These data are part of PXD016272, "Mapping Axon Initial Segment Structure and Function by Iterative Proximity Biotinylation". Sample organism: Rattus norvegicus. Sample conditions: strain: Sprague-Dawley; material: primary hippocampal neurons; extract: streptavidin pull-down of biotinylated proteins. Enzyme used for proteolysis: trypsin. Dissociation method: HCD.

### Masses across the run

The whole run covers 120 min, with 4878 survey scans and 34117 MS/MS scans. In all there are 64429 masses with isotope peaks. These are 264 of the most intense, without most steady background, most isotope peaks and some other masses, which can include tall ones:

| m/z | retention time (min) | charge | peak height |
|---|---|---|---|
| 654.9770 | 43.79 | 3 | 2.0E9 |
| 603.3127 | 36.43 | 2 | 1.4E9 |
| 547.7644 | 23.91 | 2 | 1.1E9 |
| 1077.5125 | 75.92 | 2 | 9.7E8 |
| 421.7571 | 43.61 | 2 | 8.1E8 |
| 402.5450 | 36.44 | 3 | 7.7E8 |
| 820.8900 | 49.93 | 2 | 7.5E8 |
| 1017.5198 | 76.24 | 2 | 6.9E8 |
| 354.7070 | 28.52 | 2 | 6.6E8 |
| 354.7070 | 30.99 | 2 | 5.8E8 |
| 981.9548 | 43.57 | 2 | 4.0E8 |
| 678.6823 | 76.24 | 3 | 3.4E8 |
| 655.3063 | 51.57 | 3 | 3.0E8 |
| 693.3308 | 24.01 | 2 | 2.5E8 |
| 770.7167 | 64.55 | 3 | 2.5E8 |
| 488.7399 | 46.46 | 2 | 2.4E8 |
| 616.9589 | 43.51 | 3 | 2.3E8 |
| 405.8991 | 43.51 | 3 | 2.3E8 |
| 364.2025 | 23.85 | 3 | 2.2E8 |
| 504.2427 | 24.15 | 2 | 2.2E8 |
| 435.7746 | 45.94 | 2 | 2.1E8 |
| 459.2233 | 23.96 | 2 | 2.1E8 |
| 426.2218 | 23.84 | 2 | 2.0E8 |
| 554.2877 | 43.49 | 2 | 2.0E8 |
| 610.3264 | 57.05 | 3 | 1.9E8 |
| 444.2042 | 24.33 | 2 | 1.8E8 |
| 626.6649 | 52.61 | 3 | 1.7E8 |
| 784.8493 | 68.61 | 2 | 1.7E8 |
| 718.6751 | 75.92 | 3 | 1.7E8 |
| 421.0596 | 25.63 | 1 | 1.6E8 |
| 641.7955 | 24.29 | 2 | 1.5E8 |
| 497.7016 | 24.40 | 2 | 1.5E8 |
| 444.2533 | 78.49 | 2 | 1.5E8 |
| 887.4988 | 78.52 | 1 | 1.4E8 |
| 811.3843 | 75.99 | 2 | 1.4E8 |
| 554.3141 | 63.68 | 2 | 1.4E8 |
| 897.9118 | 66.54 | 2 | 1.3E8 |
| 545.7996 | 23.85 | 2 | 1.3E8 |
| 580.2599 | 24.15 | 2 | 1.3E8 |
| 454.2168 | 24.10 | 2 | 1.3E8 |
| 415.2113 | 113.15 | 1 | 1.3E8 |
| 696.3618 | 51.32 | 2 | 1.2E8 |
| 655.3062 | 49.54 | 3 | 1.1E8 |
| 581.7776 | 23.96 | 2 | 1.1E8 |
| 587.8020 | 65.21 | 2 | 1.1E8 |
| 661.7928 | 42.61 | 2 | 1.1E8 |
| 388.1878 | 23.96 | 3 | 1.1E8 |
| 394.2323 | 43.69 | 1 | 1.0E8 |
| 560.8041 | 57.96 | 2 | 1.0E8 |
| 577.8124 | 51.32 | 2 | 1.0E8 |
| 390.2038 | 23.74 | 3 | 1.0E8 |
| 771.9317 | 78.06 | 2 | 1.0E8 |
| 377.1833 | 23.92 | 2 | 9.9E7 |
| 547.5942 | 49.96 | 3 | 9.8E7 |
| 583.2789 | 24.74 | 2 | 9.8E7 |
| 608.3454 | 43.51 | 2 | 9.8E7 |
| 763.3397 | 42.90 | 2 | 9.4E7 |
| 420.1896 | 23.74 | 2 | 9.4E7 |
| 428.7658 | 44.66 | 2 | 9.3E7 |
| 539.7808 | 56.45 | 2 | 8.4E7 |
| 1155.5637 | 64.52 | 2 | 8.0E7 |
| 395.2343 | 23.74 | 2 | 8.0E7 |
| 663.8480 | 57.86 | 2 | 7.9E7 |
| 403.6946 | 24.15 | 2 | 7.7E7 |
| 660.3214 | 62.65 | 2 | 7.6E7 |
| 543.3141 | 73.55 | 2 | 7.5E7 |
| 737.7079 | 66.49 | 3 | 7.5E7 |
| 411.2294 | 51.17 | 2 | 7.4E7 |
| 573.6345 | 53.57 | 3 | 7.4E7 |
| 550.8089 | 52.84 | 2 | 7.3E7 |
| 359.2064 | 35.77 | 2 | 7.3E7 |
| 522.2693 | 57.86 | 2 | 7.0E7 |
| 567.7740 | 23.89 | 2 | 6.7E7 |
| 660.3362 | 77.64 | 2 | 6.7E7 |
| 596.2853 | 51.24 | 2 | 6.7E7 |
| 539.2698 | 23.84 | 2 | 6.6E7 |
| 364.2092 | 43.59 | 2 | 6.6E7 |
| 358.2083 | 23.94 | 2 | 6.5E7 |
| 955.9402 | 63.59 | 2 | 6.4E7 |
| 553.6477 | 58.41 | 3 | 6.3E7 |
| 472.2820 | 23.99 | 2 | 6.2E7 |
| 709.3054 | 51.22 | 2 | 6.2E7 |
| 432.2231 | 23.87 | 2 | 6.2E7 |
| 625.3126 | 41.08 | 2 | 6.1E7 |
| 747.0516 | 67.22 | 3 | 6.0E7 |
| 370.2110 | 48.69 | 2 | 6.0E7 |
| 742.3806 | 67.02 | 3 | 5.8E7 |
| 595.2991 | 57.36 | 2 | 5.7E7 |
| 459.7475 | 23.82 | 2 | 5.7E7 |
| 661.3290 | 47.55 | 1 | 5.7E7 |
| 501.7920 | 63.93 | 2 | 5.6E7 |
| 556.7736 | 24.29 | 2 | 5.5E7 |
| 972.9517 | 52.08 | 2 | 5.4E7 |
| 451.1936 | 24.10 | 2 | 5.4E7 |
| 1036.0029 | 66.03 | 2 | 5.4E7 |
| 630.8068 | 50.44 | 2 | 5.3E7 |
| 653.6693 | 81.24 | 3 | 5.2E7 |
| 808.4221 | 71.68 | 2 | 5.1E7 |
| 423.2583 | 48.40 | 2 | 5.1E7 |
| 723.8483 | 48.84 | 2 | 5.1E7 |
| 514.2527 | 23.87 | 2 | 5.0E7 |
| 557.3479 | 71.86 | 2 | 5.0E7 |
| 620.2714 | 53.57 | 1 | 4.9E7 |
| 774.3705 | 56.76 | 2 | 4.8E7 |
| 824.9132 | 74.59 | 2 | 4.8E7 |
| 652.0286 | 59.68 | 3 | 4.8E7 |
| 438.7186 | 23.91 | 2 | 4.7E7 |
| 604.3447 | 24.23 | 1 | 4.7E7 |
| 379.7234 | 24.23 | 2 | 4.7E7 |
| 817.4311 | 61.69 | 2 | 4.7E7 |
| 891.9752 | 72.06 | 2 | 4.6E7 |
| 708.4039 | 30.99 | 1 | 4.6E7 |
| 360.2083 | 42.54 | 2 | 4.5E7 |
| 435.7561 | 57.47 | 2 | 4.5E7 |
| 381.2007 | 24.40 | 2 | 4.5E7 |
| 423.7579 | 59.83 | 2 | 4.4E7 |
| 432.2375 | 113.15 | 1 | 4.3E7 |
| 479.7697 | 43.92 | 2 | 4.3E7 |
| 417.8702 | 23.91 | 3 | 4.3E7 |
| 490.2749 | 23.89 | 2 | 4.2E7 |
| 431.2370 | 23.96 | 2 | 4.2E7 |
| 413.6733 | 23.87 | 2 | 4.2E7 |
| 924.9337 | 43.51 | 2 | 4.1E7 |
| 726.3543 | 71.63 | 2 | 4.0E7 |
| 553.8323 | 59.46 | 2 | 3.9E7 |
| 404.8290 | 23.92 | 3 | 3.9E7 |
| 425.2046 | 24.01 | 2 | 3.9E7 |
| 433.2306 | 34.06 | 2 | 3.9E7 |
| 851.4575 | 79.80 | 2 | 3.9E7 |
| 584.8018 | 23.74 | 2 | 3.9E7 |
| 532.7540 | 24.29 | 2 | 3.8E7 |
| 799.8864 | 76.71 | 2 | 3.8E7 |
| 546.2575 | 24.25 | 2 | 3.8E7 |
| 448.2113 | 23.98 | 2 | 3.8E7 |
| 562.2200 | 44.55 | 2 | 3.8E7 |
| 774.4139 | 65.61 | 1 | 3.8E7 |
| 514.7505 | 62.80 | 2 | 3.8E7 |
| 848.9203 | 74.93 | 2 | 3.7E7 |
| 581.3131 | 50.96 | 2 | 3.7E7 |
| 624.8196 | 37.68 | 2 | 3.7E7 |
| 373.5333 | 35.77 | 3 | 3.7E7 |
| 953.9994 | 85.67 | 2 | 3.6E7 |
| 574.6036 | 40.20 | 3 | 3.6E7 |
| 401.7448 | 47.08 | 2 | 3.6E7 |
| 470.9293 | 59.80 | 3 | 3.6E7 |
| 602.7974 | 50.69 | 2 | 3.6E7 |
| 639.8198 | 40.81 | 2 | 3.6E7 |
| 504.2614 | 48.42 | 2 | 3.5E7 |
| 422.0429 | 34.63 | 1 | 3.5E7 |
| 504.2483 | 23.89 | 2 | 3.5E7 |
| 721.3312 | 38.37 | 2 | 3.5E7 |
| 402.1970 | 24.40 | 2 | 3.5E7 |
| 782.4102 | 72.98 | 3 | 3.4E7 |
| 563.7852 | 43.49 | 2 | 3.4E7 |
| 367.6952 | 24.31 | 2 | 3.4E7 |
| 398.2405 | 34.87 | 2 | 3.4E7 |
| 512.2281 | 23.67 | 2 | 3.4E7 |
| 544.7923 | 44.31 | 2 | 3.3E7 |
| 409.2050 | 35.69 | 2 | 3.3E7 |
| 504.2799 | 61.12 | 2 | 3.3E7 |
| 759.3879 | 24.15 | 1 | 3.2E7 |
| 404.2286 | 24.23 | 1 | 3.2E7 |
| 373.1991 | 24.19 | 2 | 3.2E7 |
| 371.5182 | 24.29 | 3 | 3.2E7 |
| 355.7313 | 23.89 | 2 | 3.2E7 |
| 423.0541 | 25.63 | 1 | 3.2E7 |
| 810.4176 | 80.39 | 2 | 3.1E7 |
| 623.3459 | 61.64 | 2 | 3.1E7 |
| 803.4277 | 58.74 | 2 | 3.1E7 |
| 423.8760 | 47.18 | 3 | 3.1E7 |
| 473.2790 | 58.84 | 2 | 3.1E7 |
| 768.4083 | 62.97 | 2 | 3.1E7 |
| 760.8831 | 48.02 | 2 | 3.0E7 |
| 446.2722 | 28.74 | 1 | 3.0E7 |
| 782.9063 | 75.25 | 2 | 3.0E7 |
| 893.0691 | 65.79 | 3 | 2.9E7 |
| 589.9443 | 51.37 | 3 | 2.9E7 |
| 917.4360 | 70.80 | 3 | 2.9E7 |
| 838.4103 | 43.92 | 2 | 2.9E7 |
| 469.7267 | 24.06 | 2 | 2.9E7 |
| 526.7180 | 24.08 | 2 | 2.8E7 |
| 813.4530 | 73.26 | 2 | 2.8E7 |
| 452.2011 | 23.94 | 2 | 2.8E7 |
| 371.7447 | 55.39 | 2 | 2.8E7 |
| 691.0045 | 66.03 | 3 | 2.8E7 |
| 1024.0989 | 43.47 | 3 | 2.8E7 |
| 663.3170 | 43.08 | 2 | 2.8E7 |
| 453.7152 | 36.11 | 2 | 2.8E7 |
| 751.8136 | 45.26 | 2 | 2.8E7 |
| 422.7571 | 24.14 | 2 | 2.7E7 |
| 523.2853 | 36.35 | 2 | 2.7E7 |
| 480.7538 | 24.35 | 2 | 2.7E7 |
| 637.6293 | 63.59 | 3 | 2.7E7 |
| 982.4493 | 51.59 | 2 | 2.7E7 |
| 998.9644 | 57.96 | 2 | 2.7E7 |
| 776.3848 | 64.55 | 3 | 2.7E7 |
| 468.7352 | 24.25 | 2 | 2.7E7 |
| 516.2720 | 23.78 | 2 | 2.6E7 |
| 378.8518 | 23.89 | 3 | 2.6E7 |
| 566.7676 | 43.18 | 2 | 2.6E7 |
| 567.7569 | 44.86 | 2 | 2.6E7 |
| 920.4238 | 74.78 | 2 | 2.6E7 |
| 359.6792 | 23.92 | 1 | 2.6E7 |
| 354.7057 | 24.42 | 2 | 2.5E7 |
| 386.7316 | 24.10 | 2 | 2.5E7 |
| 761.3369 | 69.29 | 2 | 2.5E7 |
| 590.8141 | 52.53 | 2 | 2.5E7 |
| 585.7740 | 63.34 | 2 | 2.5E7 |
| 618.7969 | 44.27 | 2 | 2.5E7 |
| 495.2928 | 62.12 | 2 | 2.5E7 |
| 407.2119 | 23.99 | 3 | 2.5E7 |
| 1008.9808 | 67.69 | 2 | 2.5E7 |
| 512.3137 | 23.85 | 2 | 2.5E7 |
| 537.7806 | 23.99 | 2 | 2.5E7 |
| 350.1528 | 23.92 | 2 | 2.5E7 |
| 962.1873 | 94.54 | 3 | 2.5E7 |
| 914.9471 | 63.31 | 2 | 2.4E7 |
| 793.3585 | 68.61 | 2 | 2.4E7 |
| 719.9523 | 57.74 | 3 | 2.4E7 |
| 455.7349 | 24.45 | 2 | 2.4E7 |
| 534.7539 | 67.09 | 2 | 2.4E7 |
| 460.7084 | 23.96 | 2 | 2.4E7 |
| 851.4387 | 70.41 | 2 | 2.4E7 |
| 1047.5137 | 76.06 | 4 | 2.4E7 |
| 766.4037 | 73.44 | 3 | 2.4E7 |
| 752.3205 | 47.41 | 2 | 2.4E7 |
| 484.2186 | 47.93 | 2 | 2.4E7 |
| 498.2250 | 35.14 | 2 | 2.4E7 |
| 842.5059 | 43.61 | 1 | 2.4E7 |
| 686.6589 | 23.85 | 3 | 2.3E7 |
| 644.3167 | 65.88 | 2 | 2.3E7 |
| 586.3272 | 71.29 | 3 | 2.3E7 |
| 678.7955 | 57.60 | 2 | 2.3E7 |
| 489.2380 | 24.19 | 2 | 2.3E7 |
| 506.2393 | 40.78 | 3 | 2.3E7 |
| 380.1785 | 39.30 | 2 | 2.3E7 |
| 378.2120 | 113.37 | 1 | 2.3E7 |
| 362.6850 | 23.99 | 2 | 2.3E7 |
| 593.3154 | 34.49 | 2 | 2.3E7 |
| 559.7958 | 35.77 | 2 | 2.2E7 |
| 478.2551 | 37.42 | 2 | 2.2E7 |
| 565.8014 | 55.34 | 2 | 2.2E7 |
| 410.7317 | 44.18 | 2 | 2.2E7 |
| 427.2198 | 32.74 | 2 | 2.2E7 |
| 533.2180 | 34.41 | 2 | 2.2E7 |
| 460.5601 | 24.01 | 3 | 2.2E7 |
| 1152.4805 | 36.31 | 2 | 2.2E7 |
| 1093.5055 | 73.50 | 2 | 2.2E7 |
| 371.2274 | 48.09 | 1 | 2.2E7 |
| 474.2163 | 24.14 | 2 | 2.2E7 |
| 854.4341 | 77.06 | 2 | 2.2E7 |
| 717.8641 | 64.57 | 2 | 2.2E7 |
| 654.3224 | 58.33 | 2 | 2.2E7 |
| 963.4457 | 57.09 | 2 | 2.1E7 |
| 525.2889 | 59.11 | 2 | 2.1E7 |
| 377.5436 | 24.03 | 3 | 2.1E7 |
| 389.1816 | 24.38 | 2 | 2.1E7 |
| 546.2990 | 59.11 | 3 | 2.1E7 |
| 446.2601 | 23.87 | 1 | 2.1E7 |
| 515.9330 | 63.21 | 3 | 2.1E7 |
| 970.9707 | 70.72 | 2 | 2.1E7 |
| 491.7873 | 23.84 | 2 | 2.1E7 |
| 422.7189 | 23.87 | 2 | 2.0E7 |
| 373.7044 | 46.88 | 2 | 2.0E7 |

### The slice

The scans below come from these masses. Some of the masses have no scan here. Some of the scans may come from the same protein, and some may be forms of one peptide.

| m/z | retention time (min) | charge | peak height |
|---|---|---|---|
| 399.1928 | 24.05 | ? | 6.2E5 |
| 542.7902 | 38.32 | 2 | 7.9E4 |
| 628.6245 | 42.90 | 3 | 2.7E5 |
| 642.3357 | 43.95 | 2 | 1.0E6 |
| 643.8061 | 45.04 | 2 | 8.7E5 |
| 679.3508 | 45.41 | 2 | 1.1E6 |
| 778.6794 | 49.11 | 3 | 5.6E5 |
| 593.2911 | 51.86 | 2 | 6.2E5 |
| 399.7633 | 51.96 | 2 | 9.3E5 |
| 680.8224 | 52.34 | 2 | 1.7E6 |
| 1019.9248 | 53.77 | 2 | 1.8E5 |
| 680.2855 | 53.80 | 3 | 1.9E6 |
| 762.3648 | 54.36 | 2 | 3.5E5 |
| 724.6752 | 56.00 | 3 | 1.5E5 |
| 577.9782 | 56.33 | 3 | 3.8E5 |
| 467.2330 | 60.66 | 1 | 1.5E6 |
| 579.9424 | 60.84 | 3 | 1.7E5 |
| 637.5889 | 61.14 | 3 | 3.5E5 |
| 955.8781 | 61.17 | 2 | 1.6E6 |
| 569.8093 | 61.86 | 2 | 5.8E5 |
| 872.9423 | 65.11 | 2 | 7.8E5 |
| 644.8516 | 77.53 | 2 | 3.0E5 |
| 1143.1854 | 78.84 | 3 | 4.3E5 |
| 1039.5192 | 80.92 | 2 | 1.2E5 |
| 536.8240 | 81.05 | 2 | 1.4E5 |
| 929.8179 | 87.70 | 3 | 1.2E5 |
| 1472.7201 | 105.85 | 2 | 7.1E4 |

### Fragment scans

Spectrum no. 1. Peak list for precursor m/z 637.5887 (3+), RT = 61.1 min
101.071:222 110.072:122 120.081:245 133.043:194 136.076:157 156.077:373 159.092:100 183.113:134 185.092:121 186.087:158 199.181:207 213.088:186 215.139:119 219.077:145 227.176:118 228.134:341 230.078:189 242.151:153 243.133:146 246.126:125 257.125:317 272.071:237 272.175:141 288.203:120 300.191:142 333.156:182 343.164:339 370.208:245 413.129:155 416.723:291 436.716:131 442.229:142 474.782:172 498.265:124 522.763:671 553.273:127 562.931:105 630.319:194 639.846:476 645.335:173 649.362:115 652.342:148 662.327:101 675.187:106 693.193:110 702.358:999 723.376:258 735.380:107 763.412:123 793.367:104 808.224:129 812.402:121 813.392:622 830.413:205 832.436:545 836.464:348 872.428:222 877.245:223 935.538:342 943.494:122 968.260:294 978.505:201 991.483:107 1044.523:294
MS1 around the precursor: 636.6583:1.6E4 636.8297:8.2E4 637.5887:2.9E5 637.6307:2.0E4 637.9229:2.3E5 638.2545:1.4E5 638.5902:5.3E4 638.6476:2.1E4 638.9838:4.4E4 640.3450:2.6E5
Match: EC(cam)ENC(cam)DC(cam)LQGFQLTH
Estimated confidence: very strong
Interpreted peaks:
101.071	imm(Q)
110.072	imm(H)
120.081	imm(F)
133.043	imm(C(cam))
156.077	y1
257.125	y2
272.071	b2-H2O
333.156	QGF internal
343.164	y6-NH3^2+
370.208	y3
498.265	y4
645.335	y5
675.187	b5-H2O
693.193	b5
702.358	y6
808.224	b6
812.402	y7-H2O
813.392	y7-NH3
830.413	y7
943.494	y8
968.260	b7

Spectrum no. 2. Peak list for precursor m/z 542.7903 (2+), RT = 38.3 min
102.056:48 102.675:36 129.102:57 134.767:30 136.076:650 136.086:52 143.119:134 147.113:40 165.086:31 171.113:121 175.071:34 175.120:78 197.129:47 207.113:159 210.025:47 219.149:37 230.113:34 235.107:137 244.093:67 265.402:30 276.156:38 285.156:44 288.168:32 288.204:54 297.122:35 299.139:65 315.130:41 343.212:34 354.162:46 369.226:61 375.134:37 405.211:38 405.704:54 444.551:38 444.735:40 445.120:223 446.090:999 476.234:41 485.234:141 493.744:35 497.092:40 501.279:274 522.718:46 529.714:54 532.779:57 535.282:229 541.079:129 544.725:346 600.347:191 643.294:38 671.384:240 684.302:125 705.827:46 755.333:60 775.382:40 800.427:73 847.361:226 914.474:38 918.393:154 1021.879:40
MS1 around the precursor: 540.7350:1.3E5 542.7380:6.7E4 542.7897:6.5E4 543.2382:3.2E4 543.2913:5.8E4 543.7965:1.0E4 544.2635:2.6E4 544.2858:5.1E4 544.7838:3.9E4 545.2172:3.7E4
Match: GINEAVSAPAR
Estimated confidence: very strong
Interpreted peaks:
102.056	imm(E)
143.119	a2
171.113	b2
175.120	y1
285.156	b3
297.122	NEA-H2O internal
315.130	NEA internal
343.212	y3
485.234	b5
501.279	y5
600.347	y6
671.384	y7
800.427	y8
914.474	y9

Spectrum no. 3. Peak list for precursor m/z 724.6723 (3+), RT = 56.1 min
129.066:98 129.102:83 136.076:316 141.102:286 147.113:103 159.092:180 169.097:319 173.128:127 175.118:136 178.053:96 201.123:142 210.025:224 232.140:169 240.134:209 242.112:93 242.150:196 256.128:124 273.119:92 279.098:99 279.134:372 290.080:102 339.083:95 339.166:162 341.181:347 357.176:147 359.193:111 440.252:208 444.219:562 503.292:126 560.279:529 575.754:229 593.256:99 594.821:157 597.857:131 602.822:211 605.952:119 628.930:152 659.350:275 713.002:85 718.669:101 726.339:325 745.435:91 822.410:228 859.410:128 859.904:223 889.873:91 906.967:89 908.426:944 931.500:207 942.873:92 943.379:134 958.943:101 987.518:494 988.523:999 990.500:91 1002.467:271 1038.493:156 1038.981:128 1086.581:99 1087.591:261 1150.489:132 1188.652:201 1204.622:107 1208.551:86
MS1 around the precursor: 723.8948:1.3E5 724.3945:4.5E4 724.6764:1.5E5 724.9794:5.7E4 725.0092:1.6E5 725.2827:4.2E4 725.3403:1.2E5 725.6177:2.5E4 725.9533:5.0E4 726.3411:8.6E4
Match: PASTPPIMASAIKDEDDEER
Estimated confidence: moderate
Interpreted peaks:
141.102	a2
169.097	b2
175.118	y1
256.128	b3
339.166	b4-H2O
357.176	b4
718.669	precursor-H2O^3+
859.904	y15^2+
908.426	y16^2+
958.943	y17^2+
1002.467	y18^2+

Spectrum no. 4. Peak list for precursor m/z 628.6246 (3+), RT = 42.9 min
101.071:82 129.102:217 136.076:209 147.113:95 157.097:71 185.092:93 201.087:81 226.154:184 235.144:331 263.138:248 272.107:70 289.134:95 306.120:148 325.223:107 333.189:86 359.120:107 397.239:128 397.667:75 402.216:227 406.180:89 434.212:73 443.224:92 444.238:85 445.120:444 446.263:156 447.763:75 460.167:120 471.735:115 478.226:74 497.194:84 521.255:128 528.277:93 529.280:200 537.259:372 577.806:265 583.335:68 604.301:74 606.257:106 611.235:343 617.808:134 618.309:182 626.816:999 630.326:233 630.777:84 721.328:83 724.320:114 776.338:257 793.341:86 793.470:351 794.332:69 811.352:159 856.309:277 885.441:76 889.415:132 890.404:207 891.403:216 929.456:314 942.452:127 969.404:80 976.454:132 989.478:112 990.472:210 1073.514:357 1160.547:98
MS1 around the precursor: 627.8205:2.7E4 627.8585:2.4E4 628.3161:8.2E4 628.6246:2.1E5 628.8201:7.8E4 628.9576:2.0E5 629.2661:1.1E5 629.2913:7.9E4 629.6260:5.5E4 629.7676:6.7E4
Match: HMNNNLSPSLGDAQEEK
Estimated confidence: very strong
Interpreted peaks:
101.071	imm(Q)
129.102	y1-H2O
147.113	y1
306.120	b5^2+
397.667	b7-NH3^2+
406.180	b7^2+
497.194	b4
537.259	y10^2+
604.301	y5
611.235	b5
724.320	b6
776.338	y7
793.341	b7-H2O
794.332	b7-NH3
811.352	b7
889.415	y8
890.404	b8-H2O
891.403	b8-H2O M+1
976.454	y9
1073.514	y10
1160.547	y11

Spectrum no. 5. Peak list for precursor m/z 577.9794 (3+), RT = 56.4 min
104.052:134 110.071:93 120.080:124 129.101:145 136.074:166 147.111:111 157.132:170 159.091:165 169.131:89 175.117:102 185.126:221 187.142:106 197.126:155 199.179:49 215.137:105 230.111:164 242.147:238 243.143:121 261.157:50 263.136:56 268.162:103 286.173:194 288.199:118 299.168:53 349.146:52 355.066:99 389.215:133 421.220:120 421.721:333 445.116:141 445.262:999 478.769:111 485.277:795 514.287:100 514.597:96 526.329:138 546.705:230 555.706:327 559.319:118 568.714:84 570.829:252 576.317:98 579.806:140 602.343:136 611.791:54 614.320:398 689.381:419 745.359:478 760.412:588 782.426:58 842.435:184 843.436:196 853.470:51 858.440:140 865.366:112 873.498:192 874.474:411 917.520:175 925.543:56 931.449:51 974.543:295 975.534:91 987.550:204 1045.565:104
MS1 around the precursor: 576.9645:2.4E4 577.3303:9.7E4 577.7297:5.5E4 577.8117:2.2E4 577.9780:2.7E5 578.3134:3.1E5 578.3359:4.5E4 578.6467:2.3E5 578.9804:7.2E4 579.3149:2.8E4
Match: KGQLVYGQLMEPVNR
Estimated confidence: strong
Interpreted peaks:
104.052	imm(M)
136.074	imm(Y)
175.117	y1
243.143	y4^2+
299.168	GQL internal
349.146	YGQ internal
485.277	y4
526.329	b5
614.320	y5
745.359	y6
858.440	y7
874.474	b8
987.550	b9

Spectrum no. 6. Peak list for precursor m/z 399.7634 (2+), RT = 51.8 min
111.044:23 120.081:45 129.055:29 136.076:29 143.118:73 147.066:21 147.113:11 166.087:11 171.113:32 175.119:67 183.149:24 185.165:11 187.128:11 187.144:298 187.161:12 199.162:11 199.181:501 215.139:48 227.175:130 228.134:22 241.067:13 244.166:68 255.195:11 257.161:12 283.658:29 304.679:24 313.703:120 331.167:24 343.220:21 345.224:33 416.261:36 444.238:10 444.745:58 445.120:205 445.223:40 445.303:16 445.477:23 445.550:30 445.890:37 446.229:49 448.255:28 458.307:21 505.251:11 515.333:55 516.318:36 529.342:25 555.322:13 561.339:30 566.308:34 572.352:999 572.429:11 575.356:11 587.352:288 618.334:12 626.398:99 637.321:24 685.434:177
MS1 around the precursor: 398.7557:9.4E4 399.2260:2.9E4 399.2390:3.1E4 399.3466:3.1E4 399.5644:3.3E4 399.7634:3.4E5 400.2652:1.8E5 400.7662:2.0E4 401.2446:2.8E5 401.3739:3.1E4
Match: LLGGLAVR
Estimated confidence: strong
Interpreted peaks:
143.118	LG-CO internal
171.113	LG internal
175.119	y1
199.181	a2
227.175	b2
228.134	LGG internal
257.161	y2-NH3
343.220	y7^2+
345.224	y3
458.307	y4
515.333	y5
555.322	y6-NH3
572.352	y6
685.434	y7

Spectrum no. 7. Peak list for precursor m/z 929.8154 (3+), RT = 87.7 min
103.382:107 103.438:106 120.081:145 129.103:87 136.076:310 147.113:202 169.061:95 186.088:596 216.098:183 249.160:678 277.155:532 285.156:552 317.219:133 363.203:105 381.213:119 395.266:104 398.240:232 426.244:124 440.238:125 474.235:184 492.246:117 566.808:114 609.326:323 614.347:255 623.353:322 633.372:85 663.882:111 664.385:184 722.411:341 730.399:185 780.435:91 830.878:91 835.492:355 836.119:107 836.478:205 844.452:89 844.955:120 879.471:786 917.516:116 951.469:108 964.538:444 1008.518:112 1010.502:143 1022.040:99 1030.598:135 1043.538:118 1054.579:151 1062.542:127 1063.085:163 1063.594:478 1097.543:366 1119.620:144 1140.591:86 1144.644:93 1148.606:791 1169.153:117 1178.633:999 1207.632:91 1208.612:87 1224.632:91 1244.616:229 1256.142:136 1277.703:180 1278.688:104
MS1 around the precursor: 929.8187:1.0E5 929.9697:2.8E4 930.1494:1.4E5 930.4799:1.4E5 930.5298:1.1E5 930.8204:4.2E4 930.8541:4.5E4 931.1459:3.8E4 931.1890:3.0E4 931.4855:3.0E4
Match: IYSQPIAILQTSDLFSMPDQLHAAK
Estimated confidence: strong
Interpreted peaks:
120.081	imm(F)
129.103	y1-H2O
136.076	imm(Y)
147.113	y1
249.160	a2
277.155	b2
395.266	PIAI internal
426.244	y4
440.238	y8^2+
474.235	b4-H2O
492.246	b4
879.471	y8
951.469	y17^2+
1010.502	y9
1043.538	y19^2+
1097.543	y10
1148.606	y21^2+
1244.616	y11
1256.142	y23^2+

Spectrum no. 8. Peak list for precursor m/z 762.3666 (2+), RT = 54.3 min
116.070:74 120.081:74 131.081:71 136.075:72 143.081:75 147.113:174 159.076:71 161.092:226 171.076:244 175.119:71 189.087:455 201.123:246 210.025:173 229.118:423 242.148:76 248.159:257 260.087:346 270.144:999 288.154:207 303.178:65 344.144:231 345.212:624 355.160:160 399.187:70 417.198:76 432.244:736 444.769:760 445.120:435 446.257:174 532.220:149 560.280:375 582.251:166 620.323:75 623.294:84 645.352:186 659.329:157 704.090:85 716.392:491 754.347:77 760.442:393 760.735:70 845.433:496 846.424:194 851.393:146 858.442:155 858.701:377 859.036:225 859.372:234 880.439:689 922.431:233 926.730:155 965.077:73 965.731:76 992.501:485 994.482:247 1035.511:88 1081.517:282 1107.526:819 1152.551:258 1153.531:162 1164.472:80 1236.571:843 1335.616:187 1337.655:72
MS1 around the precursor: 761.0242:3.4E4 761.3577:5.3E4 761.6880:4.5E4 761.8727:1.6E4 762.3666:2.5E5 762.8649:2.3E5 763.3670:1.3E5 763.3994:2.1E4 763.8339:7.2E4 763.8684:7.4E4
Match: STVEDFEANVSPTK
Estimated confidence: very strong
Interpreted peaks:
120.081	imm(F)
147.113	y1
161.092	a2
171.076	b2-H2O
189.087	b2
201.123	TV internal
229.118	VE internal
248.159	y2
270.144	b3-H2O
288.154	b3
344.144	VED internal
345.212	y3
399.187	b4-H2O
417.198	b4
432.244	y4
532.220	b5
645.352	y6
716.392	y7
845.433	y8
992.501	y9
1107.526	y10
1236.571	y11

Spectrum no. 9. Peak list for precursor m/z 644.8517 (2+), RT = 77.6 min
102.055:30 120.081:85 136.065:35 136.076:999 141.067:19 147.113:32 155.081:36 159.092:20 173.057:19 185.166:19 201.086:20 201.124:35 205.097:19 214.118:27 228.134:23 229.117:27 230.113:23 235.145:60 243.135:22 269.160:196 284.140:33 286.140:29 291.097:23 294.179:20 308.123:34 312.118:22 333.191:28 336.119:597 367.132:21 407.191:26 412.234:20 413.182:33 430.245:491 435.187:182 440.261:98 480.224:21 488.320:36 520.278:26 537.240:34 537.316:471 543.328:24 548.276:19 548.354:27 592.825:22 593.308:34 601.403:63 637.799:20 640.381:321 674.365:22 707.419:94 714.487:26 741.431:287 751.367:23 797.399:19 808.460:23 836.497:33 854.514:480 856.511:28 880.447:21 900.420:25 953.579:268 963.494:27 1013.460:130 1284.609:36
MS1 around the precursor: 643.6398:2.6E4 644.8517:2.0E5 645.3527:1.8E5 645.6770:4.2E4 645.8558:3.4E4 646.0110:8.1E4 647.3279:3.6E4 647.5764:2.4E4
Match: DGYVLTPLPWK
Estimated confidence: very strong
Interpreted peaks:
136.076	imm(Y)
147.113	y1
159.092	imm(W)
173.057	b2
284.140	PW internal
308.123	a3
333.191	y2
336.119	b3
407.191	a4
412.234	y3-H2O
430.245	y3
435.187	b4
520.278	a5
543.328	y4
548.276	b5
640.381	y5
741.431	y6
836.497	y7-H2O
854.514	y7
953.579	y8

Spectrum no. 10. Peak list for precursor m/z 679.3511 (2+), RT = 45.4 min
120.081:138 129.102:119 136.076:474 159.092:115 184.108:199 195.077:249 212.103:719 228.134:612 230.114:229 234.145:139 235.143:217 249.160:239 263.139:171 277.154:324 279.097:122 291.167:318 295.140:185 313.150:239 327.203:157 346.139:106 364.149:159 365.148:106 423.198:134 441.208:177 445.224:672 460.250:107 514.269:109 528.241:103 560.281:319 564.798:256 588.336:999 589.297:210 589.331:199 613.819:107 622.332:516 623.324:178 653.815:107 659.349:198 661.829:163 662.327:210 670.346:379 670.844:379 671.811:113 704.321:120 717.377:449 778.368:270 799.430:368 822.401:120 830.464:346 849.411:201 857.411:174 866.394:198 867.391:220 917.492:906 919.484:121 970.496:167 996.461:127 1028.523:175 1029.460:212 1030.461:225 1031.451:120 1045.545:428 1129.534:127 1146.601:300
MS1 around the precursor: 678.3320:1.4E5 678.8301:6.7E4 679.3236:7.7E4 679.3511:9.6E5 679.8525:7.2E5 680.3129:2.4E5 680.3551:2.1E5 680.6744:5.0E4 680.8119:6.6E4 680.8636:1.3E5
Match: NPTQSLEPSIGSK
Estimated confidence: very strong
Interpreted peaks:
129.102	y1-H2O
184.108	a2
195.077	b2-NH3
212.103	b2
230.114	TQ internal
234.145	y2
291.167	y3
295.140	b3-H2O
313.150	b3
423.198	b4-H2O
441.208	b4
514.269	y10-H2O^2+
528.241	b5
564.798	y11-H2O^2+
588.336	y6
613.819	y12-NH3^2+
622.332	y12^2+
670.346	precursor-H2O^2+
670.844	precursor-NH3^2+
717.377	y7
830.464	y8
849.411	b8-H2O
917.492	y9
1028.523	y10-NH3
1045.545	y10
1146.601	y11

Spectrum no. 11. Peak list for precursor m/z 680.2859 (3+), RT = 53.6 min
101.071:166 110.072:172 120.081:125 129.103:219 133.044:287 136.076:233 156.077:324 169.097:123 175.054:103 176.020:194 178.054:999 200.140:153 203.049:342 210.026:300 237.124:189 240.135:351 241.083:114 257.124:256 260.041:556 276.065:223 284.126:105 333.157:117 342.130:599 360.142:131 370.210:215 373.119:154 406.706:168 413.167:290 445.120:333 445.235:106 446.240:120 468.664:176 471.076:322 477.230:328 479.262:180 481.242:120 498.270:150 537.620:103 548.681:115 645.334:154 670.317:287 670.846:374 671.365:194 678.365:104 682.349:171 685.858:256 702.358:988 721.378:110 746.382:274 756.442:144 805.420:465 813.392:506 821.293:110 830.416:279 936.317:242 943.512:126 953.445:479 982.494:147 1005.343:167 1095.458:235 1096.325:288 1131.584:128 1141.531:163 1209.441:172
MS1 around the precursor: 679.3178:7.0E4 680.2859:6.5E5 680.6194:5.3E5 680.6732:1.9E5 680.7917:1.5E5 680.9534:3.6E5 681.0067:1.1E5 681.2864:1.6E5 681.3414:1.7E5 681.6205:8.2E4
Relative to scan 1, this peptide measures about 128.09 Da heavier. The peaks in common include scan 1's y1, y2, y3, y4, y5, y6, y7 and y8. Moved by the same mass: that scan's b5 to 821.293 (b6 here), b6 to 936.317 (b7 here).
Match: KEC(cam)ENC(cam)DC(cam)LQGFQLTH
Estimated confidence: very strong
Interpreted peaks:
101.071	imm(Q)
110.072	imm(H)
120.081	imm(F)
133.044	imm(C(cam))
156.077	y1
240.135	b2-H2O
257.124	y2
333.157	QGF internal
370.210	y3
406.706	y7-H2O^2+
446.240	LQGF internal
468.664	b7^2+
481.242	y4-NH3
498.270	y4
548.681	b8^2+
645.334	y5
702.358	y6
813.392	y7-NH3
821.293	b6
830.416	y7
936.317	b7
943.512	y8
1209.441	b9

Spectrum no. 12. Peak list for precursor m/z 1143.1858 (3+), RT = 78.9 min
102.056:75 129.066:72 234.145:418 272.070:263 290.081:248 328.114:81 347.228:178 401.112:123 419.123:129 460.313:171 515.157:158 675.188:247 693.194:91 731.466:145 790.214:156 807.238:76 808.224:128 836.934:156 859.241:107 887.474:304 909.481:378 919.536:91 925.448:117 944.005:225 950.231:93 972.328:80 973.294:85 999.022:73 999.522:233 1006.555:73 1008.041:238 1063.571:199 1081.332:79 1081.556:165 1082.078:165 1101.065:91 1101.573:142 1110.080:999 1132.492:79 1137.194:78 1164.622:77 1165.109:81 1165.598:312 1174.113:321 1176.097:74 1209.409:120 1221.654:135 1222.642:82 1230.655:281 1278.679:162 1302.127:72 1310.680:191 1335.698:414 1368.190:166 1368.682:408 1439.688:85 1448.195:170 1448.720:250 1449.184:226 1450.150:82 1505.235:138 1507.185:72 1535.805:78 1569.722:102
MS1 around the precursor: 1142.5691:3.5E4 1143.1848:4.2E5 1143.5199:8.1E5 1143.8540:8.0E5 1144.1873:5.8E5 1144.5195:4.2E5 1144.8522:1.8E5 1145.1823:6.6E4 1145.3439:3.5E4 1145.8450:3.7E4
Match: EC(cam)ENC(cam)DC(cam)LQGFQLTHSLGGGTGSGMGTLLISK
Estimated confidence: very strong
Interpreted peaks:
102.056	a1
234.145	y2
272.070	b2-H2O
290.081	b2
347.228	y3
401.112	b3-H2O
419.123	b3
460.313	y4
515.157	b4-H2O
675.188	b5-H2O
693.194	b5
731.466	y7
790.214	b6-H2O
808.224	b6
836.934	y18^2+
887.474	y19^2+
919.536	y9
944.005	y20^2+
950.231	b7-H2O
999.022	y21-H2O^2+
999.522	y21-NH3^2+
1006.555	y10
1008.041	y21^2+
1063.571	y11
1081.332	b8
1081.556	y22^2+
1101.065	y23-H2O^2+
1101.573	y23-NH3^2+
1110.080	y23^2+
1137.194	precursor-H2O^3+
1164.622	y12
1165.109	y24-H2O^2+
1165.598	y24-NH3^2+
1174.113	y24^2+
1209.409	b9
1221.654	y13
1230.655	y25^2+
1278.679	y14
1302.127	y26-NH3^2+
1310.680	y26^2+
1335.698	y15
1368.190	y27^2+
1368.682	y27^2+ M+1
1439.688	y28-NH3^2+
1448.195	y28^2+
1505.235	y29^2+
1535.805	y17
1569.722	y30^2+

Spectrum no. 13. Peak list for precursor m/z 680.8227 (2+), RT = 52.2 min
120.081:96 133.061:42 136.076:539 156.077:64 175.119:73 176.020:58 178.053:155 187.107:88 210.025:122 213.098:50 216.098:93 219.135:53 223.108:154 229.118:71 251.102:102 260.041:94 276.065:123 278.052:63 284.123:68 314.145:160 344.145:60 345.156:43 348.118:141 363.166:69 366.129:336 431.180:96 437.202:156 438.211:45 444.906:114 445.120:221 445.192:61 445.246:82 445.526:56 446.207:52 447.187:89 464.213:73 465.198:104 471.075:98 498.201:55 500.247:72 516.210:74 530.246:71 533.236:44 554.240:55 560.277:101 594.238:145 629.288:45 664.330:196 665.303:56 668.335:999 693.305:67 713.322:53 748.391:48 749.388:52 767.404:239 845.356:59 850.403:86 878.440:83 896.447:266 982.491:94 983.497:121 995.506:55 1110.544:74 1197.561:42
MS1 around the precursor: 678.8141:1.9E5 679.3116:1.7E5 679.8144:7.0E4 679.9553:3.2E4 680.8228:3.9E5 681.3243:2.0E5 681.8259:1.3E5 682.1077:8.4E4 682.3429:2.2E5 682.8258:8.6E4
Match: YSDVEVPASVTGH
Estimated confidence: very strong
Interpreted peaks:
136.076	imm(Y)
156.077	y1
187.107	SV internal
213.098	y2
223.108	a2
229.118	VE internal
251.102	b2
314.145	y3
344.145	DVE internal
348.118	b3-H2O
366.129	b3
431.180	SDVE internal
437.202	a4
447.187	b4-H2O
465.198	b4
500.247	y5
594.238	b5
668.335	y7
693.305	b6
749.388	y8-H2O
767.404	y8
878.440	y9-H2O
896.447	y9
995.506	y10
1110.544	y11

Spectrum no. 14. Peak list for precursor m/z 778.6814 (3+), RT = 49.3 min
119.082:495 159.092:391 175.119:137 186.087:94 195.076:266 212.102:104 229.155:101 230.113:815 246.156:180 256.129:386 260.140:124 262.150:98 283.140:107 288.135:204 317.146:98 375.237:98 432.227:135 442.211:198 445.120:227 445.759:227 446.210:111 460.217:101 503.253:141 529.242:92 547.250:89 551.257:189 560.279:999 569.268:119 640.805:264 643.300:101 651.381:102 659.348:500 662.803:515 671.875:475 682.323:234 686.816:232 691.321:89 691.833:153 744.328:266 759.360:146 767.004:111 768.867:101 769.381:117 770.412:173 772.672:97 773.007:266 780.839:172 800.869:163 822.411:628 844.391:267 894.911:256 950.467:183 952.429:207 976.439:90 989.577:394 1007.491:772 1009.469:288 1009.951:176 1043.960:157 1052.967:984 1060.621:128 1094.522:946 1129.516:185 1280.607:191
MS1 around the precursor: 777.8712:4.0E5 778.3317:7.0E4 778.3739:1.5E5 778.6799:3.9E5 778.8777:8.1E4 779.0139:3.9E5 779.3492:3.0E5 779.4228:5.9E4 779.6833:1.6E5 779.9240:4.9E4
Match: TQSNDTSLDSGVDMNEHQLSR
Estimated confidence: very strong
Interpreted peaks:
175.119	y1
212.102	b2-H2O
230.113	b2
262.150	y2
317.146	b3
375.237	y3
643.300	y11^2+
686.816	y12^2+
744.328	y13^2+
769.381	y6
772.672	precursor-H2O^3+
773.007	precursor-NH3^3+
800.869	y14^2+
844.391	y15^2+
894.911	y16^2+
952.429	y17^2+
1043.960	y19-H2O^2+
1052.967	y19^2+
1129.516	y9

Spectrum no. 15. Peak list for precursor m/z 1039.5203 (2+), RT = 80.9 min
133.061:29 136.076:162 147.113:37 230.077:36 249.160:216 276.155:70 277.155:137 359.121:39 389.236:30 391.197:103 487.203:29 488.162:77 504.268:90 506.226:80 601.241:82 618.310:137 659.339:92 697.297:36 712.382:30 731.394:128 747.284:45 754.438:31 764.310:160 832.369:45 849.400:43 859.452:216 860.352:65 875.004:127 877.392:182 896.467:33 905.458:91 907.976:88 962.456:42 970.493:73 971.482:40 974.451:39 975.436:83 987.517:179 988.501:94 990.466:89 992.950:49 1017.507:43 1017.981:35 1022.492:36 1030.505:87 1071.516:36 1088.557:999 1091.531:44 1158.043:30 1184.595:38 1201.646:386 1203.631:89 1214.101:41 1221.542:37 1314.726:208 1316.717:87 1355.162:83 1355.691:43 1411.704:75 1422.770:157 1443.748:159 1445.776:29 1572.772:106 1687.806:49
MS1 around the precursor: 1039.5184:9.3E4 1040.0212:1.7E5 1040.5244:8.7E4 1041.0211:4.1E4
Match: YLNDEELITQQLNDLEK
Estimated confidence: very strong
Interpreted peaks:
136.076	imm(Y)
147.113	y1
230.077	ND internal
249.160	a2
276.155	y2
277.155	b2
359.121	NDE internal
389.236	y3
391.197	b3
487.203	DEEL internal
488.162	NDEE internal
504.268	y4
506.226	b4
618.310	y5
731.394	y6
747.284	b6-NH3
764.310	b6
849.400	a7
859.452	y7
877.392	b7
970.493	y8-NH3
987.517	y8
990.466	b8
1030.505	precursor-H2O^2+
1071.516	y9-NH3
1088.557	y9
1091.531	b9
1201.646	y10
1314.726	y11
1443.748	y12

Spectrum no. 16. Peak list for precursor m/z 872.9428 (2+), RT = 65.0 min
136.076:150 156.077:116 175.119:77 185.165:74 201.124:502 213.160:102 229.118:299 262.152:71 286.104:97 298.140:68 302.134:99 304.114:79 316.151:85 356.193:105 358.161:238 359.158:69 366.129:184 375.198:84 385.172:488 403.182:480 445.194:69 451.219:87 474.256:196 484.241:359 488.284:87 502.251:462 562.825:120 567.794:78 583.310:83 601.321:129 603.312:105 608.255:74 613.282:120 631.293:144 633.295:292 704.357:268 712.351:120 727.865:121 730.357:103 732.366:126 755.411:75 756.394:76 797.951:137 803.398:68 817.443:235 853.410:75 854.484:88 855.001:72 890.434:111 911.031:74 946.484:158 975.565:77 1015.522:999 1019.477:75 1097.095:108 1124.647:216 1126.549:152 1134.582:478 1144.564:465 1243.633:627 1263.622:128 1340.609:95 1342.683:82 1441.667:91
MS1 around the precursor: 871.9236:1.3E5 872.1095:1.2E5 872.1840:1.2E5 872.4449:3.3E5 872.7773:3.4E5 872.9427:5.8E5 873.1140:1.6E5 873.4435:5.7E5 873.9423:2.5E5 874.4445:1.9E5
Match: VSDTVVEPYNATLSIH
Estimated confidence: very strong
Interpreted peaks:
136.076	imm(Y)
156.077	y1
201.124	TV internal
229.118	VE internal
286.104	SDT-H2O internal
298.140	DTV-H2O internal
302.134	b3
304.114	SDT internal
316.151	DTV internal
356.193	y3
385.172	b4-H2O
403.182	b4
474.256	a5
484.241	b5-H2O
502.251	b5
583.310	b6-H2O
601.321	b6
712.351	b7-H2O
730.357	b7
755.411	y7
1015.522	y9
1126.549	y10-H2O
1144.564	y10
1243.633	y11

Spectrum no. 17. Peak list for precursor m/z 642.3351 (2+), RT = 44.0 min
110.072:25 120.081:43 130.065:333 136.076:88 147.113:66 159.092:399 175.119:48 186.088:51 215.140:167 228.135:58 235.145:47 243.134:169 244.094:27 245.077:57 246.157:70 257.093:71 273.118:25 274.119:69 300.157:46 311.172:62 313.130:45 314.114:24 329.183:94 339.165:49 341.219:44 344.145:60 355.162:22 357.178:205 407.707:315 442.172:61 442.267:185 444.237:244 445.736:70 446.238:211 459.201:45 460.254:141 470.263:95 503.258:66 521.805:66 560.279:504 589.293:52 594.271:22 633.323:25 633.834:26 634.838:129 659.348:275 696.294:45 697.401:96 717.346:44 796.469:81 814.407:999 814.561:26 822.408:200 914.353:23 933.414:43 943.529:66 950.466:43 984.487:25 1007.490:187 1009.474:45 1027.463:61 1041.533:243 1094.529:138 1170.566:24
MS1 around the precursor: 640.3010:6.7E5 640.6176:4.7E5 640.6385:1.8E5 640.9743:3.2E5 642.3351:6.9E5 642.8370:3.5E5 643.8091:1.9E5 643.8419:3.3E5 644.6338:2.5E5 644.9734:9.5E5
Match: LEGGLPQEPTSR
Estimated confidence: very strong
Interpreted peaks:
175.119	y1
215.140	a2
228.135	GGL internal
243.134	b2
244.094	EGG internal
300.157	b3
329.183	a4
339.165	b4-H2O
355.162	PQE internal
357.178	b4
407.707	y7^2+
442.267	a5
460.254	y4
470.263	b5
589.293	y5
633.323	precursor-H2O^2+
717.346	y6
814.407	y7
1041.533	y10
1170.566	y11

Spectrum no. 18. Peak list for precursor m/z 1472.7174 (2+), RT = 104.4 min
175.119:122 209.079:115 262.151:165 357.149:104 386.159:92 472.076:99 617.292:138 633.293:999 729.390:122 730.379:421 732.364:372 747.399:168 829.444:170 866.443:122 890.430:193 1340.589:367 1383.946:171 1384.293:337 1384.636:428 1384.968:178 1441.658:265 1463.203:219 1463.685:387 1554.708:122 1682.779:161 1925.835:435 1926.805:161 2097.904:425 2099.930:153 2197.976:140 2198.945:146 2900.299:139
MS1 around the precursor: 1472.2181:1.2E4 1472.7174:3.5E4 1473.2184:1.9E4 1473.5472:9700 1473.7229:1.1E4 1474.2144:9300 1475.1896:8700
Match: none found

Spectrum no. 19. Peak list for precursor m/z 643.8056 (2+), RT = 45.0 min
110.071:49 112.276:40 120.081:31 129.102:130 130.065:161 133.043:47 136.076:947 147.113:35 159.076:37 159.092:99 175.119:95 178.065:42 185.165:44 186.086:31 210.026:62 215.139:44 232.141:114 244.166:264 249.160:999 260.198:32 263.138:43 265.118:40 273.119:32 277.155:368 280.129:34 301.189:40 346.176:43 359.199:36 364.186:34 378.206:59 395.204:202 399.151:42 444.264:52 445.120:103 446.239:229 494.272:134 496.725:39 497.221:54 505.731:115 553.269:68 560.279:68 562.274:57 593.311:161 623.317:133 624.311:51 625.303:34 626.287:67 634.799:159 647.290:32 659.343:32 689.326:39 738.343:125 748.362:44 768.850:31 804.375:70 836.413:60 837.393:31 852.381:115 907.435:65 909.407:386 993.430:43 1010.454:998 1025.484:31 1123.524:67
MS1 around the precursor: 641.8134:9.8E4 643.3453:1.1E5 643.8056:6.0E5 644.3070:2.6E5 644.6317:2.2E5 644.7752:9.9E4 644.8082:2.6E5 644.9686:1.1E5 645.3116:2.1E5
Match: YLTGNDEVYGR
Estimated confidence: very strong
Interpreted peaks:
136.076	imm(Y)
159.076	TG internal
175.119	y1
215.139	LT internal
232.141	y2
249.160	a2
263.138	VY internal
273.119	TGN internal
277.155	b2
378.206	b3
395.204	y3
494.272	y4
496.725	y9-H2O^2+
497.221	y9-NH3^2+
505.731	y9^2+
553.269	y10-H2O^2+
562.274	y10^2+
623.317	y5
634.799	precursor-H2O^2+
738.343	y6
852.381	y7
909.407	y8
993.430	y9-NH3
1010.454	y9

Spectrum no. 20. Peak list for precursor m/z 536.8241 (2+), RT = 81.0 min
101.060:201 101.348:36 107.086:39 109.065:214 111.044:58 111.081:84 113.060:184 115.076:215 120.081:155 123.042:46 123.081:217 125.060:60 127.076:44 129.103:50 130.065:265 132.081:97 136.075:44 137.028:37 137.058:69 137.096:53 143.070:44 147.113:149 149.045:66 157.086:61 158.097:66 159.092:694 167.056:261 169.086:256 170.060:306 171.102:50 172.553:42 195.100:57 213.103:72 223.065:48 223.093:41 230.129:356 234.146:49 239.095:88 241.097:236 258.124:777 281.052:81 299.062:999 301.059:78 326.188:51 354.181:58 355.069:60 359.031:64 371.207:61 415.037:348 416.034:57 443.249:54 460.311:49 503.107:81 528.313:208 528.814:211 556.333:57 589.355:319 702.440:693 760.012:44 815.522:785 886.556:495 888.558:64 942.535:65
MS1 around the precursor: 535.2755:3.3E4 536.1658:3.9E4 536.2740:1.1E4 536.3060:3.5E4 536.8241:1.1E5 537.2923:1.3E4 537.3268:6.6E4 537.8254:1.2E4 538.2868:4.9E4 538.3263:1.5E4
Match: WAIISELLK
Estimated confidence: very strong
Interpreted peaks:
129.103	y1-H2O
147.113	y1
159.092	imm(W)
230.129	a2
258.124	b2
371.207	b3
443.249	IISE internal
528.313	precursor-NH3^2+
528.814	precursor-NH3^2+ M+1
589.355	y5
702.440	y6
815.522	y7
886.556	y8

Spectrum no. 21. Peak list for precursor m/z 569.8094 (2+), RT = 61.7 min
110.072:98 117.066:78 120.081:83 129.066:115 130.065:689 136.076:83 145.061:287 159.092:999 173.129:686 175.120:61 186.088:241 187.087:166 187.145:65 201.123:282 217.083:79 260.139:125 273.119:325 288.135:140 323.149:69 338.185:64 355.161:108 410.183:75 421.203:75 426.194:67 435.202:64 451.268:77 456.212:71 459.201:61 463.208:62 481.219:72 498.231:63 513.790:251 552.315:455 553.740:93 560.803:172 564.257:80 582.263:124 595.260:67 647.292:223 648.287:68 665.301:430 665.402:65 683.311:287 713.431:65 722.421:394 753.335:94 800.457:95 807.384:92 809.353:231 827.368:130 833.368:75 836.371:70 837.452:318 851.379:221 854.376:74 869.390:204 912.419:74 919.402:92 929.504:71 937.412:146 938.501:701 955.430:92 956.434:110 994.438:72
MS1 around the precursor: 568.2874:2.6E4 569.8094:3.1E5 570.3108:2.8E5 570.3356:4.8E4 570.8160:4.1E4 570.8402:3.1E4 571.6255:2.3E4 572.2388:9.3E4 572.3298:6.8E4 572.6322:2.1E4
Match: ISTEHDPVLK
Estimated confidence: moderate
Interpreted peaks:
110.072	imm(H)
173.129	a2
201.123	b2
560.803	precursor-H2O^2+
665.301	b6-H2O
683.311	b6
837.452	y7
938.501	y8

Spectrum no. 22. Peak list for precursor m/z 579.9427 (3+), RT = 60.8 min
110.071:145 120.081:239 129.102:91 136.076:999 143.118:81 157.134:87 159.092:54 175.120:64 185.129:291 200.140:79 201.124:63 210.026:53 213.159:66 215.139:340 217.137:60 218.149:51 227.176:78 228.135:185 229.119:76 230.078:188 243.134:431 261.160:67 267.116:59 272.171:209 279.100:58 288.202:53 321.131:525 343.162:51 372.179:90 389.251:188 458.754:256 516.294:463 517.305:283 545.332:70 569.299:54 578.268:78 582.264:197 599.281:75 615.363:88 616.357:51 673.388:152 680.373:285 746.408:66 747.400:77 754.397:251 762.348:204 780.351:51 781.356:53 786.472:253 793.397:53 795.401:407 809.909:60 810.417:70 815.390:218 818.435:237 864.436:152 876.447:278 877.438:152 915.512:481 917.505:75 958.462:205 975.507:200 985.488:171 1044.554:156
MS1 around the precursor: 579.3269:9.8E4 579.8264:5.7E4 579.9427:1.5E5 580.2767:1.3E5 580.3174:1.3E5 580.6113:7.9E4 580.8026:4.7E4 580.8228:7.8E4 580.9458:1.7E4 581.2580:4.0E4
Match: EKDPFYYDYQTLR
Estimated confidence: very strong
Interpreted peaks:
120.081	imm(F)
136.076	imm(Y)
175.120	y1
288.202	y2
389.251	y3
517.305	y4
599.281	b5-H2O
680.373	y5
762.348	b6-H2O
780.351	b6
795.401	y6
958.462	y7

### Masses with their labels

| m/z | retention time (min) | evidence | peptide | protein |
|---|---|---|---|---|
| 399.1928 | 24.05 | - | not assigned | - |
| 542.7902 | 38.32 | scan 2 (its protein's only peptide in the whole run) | GINEAVSAPAR | Ccdc50 (rests on one peptide) |
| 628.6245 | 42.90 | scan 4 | HMNNNLSPSLGDAQEEK | Fam171b |
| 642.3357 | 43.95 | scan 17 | LEGGLPQEPTSR | Add1 |
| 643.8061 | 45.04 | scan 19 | YLTGNDEVYGR | Fam171b |
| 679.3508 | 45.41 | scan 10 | NPTQSLEPSIGSK | Fam171b |
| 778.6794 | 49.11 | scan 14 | TQSNDTSLDSGVDMNEHQLSR | Fam171b |
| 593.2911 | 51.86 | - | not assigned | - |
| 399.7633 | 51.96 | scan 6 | LLGGLAVR | - |
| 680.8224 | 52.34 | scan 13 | YSDVEVPASVTGH | Add1 |
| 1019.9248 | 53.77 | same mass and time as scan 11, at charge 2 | KEC(cam)ENC(cam)DC(cam)LQGFQLTH | Tubb3 |
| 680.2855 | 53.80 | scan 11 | KEC(cam)ENC(cam)DC(cam)LQGFQLTH | Tubb3 |
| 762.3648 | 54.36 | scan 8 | STVEDFEANVSPTK | Fam171b |
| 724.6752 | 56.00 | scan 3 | PASTPPIMASAIKDEDDEER (uncertain) | Srcin1, if the peptide is right |
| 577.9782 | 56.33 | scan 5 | KGQLVYGQLMEPVNR | Fam171b |
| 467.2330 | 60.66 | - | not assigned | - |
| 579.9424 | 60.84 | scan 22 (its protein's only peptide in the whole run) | EKDPFYYDYQTLR | Fxyd6 (rests on one peptide) |
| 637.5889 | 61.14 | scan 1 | EC(cam)ENC(cam)DC(cam)LQGFQLTH | Tubb3 |
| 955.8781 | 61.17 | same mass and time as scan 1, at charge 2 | EC(cam)ENC(cam)DC(cam)LQGFQLTH | Tubb3 |
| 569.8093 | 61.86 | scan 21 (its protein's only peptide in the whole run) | ISTEHDPVLK (uncertain) | Epc2, if the peptide is right (rests on one peptide) |
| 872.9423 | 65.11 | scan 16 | VSDTVVEPYNATLSIH | Tubb3 |
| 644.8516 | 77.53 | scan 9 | DGYVLTPLPWK | Fam171b |
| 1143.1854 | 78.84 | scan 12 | EC(cam)ENC(cam)DC(cam)LQGFQLTHSLGGGTGSGMGTLLISK | Tubb3 |
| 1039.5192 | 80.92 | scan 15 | YLNDEELITQQLNDLEK | Srcin1 |
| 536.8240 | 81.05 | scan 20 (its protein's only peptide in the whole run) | WAIISELLK | Mt-nd2 (rests on one peptide) |
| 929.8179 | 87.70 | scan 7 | IYSQPIAILQTSDLFSMPDQLHAAK | Fam171b |
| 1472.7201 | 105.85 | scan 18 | not assigned | - |

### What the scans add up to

- Scans 1, 11, 12 and 16: 4 peptides of Tubulin beta-3 chain (Tubb3, Q4QRB4). These scans cover residues 122-154 and 175-190 of its 450 residues.
- Scans 4, 5, 7, 8, 9, 10, 14 and 19: 8 peptides of Family with sequence similarity 171, member B (Fam171b, D3ZTG3). These scans cover residues 139-149, 476-488, 492-508, 510-520, 530-554, 561-575, 694-714 and 780-793 of its 823 residues.
- Scans 13 and 17: 2 peptides of Alpha-adducin (Add1, Q63028). These scans cover residues 407-419 and 618-629 of its 735 residues.